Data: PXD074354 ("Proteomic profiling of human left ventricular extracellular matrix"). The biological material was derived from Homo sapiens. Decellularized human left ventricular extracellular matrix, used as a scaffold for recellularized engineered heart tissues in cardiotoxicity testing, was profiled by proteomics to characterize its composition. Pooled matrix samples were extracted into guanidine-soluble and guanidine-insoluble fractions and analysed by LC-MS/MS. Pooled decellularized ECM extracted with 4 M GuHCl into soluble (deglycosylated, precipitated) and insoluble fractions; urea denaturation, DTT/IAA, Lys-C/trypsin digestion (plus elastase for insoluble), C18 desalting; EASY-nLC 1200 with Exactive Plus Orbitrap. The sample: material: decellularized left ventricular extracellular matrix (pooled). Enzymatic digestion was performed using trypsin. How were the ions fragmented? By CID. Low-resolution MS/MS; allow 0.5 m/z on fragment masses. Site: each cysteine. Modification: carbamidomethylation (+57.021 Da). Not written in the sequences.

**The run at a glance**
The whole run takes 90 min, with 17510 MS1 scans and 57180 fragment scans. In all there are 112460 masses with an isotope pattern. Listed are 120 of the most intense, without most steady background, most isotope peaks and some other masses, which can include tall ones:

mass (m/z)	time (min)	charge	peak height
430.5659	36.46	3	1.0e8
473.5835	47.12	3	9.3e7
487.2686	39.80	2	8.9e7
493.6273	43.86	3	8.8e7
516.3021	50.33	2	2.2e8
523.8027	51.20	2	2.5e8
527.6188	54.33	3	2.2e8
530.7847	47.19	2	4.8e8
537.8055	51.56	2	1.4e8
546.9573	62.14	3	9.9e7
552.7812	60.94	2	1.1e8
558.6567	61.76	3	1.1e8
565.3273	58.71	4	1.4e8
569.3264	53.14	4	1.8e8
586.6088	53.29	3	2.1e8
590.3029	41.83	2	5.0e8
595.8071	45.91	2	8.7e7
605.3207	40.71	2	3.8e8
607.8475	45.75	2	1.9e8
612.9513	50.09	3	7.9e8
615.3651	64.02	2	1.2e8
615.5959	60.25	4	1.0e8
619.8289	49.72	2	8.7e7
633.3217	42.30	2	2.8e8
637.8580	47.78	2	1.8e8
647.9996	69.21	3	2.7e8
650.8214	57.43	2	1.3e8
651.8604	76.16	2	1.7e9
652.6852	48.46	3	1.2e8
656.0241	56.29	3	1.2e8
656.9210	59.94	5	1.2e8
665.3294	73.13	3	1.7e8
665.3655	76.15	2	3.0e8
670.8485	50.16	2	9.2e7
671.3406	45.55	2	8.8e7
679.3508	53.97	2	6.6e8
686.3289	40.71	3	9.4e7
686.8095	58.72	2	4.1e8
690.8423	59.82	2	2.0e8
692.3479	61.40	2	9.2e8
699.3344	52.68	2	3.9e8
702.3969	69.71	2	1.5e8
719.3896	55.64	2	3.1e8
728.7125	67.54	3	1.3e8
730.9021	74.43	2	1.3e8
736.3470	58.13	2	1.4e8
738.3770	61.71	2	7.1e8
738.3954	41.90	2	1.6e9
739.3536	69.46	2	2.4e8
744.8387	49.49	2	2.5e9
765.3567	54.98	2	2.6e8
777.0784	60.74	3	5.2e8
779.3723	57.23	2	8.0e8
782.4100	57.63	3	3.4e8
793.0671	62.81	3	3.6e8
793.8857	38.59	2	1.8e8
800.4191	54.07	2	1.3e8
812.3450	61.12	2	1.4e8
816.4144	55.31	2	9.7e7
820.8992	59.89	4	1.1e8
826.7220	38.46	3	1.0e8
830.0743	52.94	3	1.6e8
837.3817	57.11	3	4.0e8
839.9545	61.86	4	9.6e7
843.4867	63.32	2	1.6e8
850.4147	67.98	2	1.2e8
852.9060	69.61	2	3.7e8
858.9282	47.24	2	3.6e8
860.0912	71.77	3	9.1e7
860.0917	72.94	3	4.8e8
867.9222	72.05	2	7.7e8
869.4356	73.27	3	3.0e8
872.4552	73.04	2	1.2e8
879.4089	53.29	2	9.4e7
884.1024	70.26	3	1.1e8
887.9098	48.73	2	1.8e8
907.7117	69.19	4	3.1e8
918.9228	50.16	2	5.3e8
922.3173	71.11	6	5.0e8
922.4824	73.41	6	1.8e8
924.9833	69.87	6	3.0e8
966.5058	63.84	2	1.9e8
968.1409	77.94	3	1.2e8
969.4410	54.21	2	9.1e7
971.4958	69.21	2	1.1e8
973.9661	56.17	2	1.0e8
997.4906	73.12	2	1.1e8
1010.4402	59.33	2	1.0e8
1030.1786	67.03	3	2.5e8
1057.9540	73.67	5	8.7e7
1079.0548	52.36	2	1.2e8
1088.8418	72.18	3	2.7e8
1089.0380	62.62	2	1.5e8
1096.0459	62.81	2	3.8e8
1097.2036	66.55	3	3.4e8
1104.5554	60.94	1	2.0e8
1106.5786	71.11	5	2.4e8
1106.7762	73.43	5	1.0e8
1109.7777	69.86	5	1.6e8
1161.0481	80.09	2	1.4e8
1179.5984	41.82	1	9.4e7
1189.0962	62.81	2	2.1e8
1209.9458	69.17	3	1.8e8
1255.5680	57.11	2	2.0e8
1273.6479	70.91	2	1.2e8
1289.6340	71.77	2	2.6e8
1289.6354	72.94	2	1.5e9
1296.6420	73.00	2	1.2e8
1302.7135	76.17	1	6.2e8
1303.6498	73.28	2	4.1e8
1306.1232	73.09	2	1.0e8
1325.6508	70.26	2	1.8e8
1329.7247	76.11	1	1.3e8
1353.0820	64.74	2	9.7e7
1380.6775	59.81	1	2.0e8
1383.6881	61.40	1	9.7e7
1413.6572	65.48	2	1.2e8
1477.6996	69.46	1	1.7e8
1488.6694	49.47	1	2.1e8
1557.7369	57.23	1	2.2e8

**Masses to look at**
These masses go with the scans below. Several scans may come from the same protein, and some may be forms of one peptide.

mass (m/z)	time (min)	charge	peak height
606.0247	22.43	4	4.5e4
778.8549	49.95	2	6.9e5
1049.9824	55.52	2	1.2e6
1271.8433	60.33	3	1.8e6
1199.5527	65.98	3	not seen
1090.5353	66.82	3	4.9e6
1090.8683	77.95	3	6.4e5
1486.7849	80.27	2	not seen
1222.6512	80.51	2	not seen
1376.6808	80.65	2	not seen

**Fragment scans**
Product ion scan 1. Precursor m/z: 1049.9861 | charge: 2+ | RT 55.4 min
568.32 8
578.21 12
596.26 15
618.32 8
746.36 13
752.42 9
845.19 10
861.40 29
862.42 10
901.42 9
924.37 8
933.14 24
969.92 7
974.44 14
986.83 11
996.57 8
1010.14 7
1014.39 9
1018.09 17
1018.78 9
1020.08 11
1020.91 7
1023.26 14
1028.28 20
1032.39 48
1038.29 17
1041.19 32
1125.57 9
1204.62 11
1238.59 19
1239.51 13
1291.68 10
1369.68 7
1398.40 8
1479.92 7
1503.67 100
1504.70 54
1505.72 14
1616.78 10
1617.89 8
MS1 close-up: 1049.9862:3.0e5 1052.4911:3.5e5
What it could be: {"YATM(ox)LPDSTEIDQDTINR": "99%"}
Fragment ions: 568.32 a5, 578.21 b5-H2O, 596.26 b5, 618.32 y5, 746.36 y6, 752.42 y13++, 861.40 y7, 862.42 y7 M+1, 933.14 y16++, 974.44 y8, 996.57 b9, 1041.19 p-H2O++, 1125.57 b10, 1204.62 y10, 1238.59 b11, 1239.51 b11 M+1, 1291.68 y11, 1503.67 y13, 1504.70 y13 M+1, 1616.78 y14, 1617.89 y14 M+1

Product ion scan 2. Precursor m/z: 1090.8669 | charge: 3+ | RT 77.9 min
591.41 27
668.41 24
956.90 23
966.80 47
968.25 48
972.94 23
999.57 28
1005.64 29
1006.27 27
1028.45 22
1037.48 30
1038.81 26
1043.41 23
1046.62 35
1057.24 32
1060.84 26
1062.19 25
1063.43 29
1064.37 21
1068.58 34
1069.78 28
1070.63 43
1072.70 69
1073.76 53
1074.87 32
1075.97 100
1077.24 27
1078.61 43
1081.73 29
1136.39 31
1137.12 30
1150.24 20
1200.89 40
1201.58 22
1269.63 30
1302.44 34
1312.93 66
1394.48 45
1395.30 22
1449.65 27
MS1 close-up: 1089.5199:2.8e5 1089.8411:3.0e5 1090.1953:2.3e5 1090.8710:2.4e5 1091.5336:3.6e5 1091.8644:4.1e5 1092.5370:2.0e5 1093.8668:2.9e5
What it could be: {"VGVVQYSHEGTFEAIQ(deam)LDDERIDSLSSFK": "60%", "VGVVQYSHEGTFEAIQLDDERIDSLSSFK picked at isotope +1": "15%"}
Fragment ions, assuming the first: 591.41 y10++, 668.41 y6, 972.94 y25+++, 999.57 b9, 1028.45 a10, 1136.39 y20++, 1200.89 y21++, 1269.63 y22++, 1302.44 b23++, 1312.93 y23++, 1394.48 y24++, 1449.65 y25-H2O++

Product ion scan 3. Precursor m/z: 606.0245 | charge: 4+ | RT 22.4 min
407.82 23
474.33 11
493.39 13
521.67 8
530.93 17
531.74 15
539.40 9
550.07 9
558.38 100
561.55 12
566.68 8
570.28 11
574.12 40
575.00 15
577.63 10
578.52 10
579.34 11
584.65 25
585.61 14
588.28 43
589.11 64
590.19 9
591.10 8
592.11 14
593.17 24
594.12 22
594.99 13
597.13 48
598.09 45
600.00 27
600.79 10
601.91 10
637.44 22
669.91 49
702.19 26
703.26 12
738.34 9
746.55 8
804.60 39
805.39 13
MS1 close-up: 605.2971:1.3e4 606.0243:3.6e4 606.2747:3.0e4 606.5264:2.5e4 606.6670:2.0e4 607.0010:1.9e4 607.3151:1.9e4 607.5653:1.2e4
What it could be: {"HALEHPEPGAEHN(deam)GLEGPNDSGR": "50%", "HALEHPEPGAEHNGLEGPN(deam)DSGR": "15%"}
Fragment ions, assuming the first: 407.82 b7++, 570.28 b5-H2O, 574.12 b16+++, 588.28 b5, 804.60 y16++

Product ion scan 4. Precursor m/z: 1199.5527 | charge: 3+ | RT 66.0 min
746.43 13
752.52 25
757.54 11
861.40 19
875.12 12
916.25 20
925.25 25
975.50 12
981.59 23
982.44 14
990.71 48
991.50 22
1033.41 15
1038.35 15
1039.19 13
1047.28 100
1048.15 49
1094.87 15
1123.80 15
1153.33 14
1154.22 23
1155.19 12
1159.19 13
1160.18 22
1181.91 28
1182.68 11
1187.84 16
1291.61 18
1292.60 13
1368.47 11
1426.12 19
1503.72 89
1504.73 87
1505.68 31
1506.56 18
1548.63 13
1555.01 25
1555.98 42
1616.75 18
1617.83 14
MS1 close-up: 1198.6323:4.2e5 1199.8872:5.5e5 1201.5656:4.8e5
What it could be: {"DIASTPHELYRN(deam)DYATMLPDSTEIDQDTINR picked at isotope +1": "85%"}
Fragment ions: 746.43 y6, 752.52 y13++, 757.54 b13++, 861.40 y7, 925.25 y16++ or b16++, 981.59 b17-H2O++, 990.71 b17++, 1047.28 b18++, 1153.33 b20++, 1291.61 y11, 1292.60 y11 M+1, 1368.47 b24++, 1426.12 b25++, 1503.72 y13, 1504.73 y13 M+1, 1555.01 y26++, 1616.75 y14, 1617.83 y14 M+1

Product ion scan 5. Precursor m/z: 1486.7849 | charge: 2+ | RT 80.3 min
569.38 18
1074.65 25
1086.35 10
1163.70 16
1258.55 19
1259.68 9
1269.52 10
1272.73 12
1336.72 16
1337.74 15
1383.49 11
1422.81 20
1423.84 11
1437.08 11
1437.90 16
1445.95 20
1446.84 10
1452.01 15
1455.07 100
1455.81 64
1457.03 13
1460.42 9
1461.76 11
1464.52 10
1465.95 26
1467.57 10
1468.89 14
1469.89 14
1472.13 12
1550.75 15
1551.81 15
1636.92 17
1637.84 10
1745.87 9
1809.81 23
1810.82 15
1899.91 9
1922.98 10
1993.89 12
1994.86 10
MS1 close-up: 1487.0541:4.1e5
What it could be: {"KQNVVPTVLALGSDVDM(ox)DVLTTLSLGDR": "90%"}
Fragment ions: 569.38 b5, 1074.65 y10, 1163.70 b11, 1336.72 y12, 1337.74 y12 M+1, 1422.81 b14, 1423.84 b14 M+1, 1550.75 y14, 1551.81 y14 M+1, 1636.92 b16, 1637.84 b16 M+1, 1809.81 y17, 1810.82 y17 M+1, 1922.98 y18, 1993.89 y19, 1994.86 y19 M+1

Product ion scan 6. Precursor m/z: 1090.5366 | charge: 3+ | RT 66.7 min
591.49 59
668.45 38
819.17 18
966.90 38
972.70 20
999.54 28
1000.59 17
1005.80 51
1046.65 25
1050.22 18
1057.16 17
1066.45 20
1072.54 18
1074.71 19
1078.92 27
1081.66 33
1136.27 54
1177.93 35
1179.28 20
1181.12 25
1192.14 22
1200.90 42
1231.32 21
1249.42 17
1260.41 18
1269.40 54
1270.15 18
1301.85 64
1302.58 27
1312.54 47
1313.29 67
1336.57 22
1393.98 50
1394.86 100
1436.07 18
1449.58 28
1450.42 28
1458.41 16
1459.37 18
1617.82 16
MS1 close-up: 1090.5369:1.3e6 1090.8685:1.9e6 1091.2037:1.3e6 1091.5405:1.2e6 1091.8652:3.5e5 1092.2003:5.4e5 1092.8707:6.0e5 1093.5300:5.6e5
What it could be: {"VGVVQYSHEGTFEAIQLDDERIDSLSSFK": "90%"}
Fragment ions: 591.49 y10++, 668.45 y6, 972.70 y25+++, 999.54 b9, 1000.59 b9 M+1, 1005.80 y26+++, 1057.16 y18++, 1136.27 y20++, 1200.90 y21++, 1269.40 y22++, 1301.85 b23++, 1312.54 y23++, 1336.57 b24-H2O++ or b24-NH3++, 1393.98 y24++, 1458.41 y25++, 1617.82 b15

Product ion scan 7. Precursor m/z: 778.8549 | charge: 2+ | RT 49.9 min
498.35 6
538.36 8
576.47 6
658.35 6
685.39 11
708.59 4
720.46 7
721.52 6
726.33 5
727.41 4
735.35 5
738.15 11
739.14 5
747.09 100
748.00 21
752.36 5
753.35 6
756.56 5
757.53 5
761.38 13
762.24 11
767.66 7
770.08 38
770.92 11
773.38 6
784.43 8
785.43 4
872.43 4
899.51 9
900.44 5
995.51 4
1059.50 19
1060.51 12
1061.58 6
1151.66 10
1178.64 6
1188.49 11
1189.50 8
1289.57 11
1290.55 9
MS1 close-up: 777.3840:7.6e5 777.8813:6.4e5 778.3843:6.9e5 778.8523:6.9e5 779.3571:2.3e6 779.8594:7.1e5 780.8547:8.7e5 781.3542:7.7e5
What it could be: {"PGLTECDVM(ox)TYVR": "99%"}
Fragment ions: 498.35 b5, 538.36 y4, 658.35 b6, 685.39 y5, 770.08 p-H2O++, 773.38 b7, 784.43 y6, 785.43 y6 M+1, 872.43 b8, 899.51 y7, 900.44 y7 M+1, 1059.50 y8, 1060.51 y8 M+1, 1188.49 y9, 1189.50 y9 M+1, 1289.57 y10, 1290.55 y10 M+1

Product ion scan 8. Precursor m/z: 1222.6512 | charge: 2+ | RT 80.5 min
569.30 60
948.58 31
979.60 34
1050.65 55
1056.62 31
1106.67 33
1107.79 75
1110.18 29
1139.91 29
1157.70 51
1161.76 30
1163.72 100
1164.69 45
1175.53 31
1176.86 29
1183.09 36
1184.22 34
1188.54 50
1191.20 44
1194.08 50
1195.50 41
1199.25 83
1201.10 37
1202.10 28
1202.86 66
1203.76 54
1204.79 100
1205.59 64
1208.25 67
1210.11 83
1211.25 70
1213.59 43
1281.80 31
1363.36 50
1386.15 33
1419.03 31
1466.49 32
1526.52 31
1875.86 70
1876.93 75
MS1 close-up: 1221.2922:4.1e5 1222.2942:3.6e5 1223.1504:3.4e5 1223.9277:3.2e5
Against scan 5, this peptide measures about 528.27 Da lighter. The peaks in common include that scan's b5 and b11. Moved by the same mass: that scan's y17 to 1281.80 (y12 here).
What it could be: {"KQNVVPTVLALGSDVDM(ox)DVLTTL": "60%"}
Fragment ions: 569.30 b5, 979.60 b9, 1050.65 b10, 1106.67 b21++, 1163.72 b11, 1164.69 b11 M+1, 1213.59 p-H2O++, 1281.80 y12, 1875.86 y18, 1876.93 y18 M+1

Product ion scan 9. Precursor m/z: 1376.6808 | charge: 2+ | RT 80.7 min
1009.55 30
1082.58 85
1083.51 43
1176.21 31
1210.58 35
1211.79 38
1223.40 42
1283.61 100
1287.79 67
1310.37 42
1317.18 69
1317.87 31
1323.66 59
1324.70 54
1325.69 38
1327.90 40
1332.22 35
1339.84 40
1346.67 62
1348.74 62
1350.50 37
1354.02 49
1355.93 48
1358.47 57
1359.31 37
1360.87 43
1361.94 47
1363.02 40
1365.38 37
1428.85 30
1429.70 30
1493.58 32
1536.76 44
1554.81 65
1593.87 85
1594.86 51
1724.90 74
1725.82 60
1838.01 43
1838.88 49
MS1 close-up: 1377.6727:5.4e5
What it could be: {"VSPETVDSVIMGN(deam)VLQSSSDAIYLAR": "50%", "VSPETVDSVIMGNVLQ(deam)SSSDAIYLAR": "20%"}
Fragment ions, assuming the first: 1009.55 b10-H2O, 1082.58 y10, 1083.51 y10 M+1, 1210.58 y11, 1283.61 y24++, 1323.66 y12, 1324.70 y12 M+1, 1429.70 b14, 1725.82 y16, 1838.88 y17

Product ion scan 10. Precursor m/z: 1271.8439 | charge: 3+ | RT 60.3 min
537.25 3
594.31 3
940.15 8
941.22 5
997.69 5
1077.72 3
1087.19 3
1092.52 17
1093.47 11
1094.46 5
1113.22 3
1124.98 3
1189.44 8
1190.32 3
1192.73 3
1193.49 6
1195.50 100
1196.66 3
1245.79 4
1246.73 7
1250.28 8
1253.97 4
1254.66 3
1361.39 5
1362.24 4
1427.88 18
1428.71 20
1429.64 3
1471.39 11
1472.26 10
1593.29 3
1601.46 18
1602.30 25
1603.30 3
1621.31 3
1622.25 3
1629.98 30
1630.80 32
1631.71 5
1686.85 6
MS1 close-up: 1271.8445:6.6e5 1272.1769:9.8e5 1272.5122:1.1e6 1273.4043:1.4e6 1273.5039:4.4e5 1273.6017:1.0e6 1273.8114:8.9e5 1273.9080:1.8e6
What it could be: {"ETPNLGPYSPCVLCACN(deam)GHSETCDPETGVCN(deam)CR": "75%", "ETPNLGPYSPCVLCACN(deam)GHSETCDPETGVCNCR picked at isotope +1": "10%"}
Fragment ions, assuming the first: 537.25 b5-H2O, 594.31 b6-H2O, 940.15 y16++, 1087.19 y28+++, 1124.98 y29+++, 1193.49 y20++, 1195.50 y31+++, 1250.28 y21++, 1427.88 y24++, 1428.71 b13, 1429.64 b13 M+1, 1471.39 y25++, 1601.46 y27++, 1621.31 y28-H2O++, 1629.98 y28++, 1686.85 y29++

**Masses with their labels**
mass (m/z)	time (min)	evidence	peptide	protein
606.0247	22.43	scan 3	HALEHPEPGAEHN(deam)GLEGPNDSGR (uncertain)	ANKRD2, if the peptide is right
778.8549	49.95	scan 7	PGLTECDVM(ox)TYVR	COL6A2
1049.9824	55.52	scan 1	YATM(ox)LPDSTEIDQDTINR	COL6A2
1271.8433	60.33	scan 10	ETPNLGPYSPCVLCACN(deam)GHSETCDPETGVCN(deam)CR (uncertain)	LAMC1
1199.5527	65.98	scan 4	DIASTPHELYRN(deam)DYATMLPDSTEIDQDTINR picked at isotope +1	COL6A2
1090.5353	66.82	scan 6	VGVVQYSHEGTFEAIQLDDERIDSLSSFK	COL6A2
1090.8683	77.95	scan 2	VGVVQYSHEGTFEAIQ(deam)LDDERIDSLSSFK (uncertain)	COL6A2, if the peptide is right
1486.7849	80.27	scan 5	KQNVVPTVLALGSDVDM(ox)DVLTTLSLGDR	COL6A2
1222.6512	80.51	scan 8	KQNVVPTVLALGSDVDM(ox)DVLTTL (uncertain)	COL6A2, if the peptide is right
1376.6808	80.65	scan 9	VSPETVDSVIMGN(deam)VLQSSSDAIYLAR (only a guess)	ACAA2, if the peptide is right

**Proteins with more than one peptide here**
- Scans 1, 4, 5, 6 and 7: 5 peptides of Collagen alpha-2(VI) chain (COL6A2, P12110). These scans cover residues 203-233, 587-599, 660-688 and 966-993 of its 1019 residues. Scans 2 and 8 may belong here too.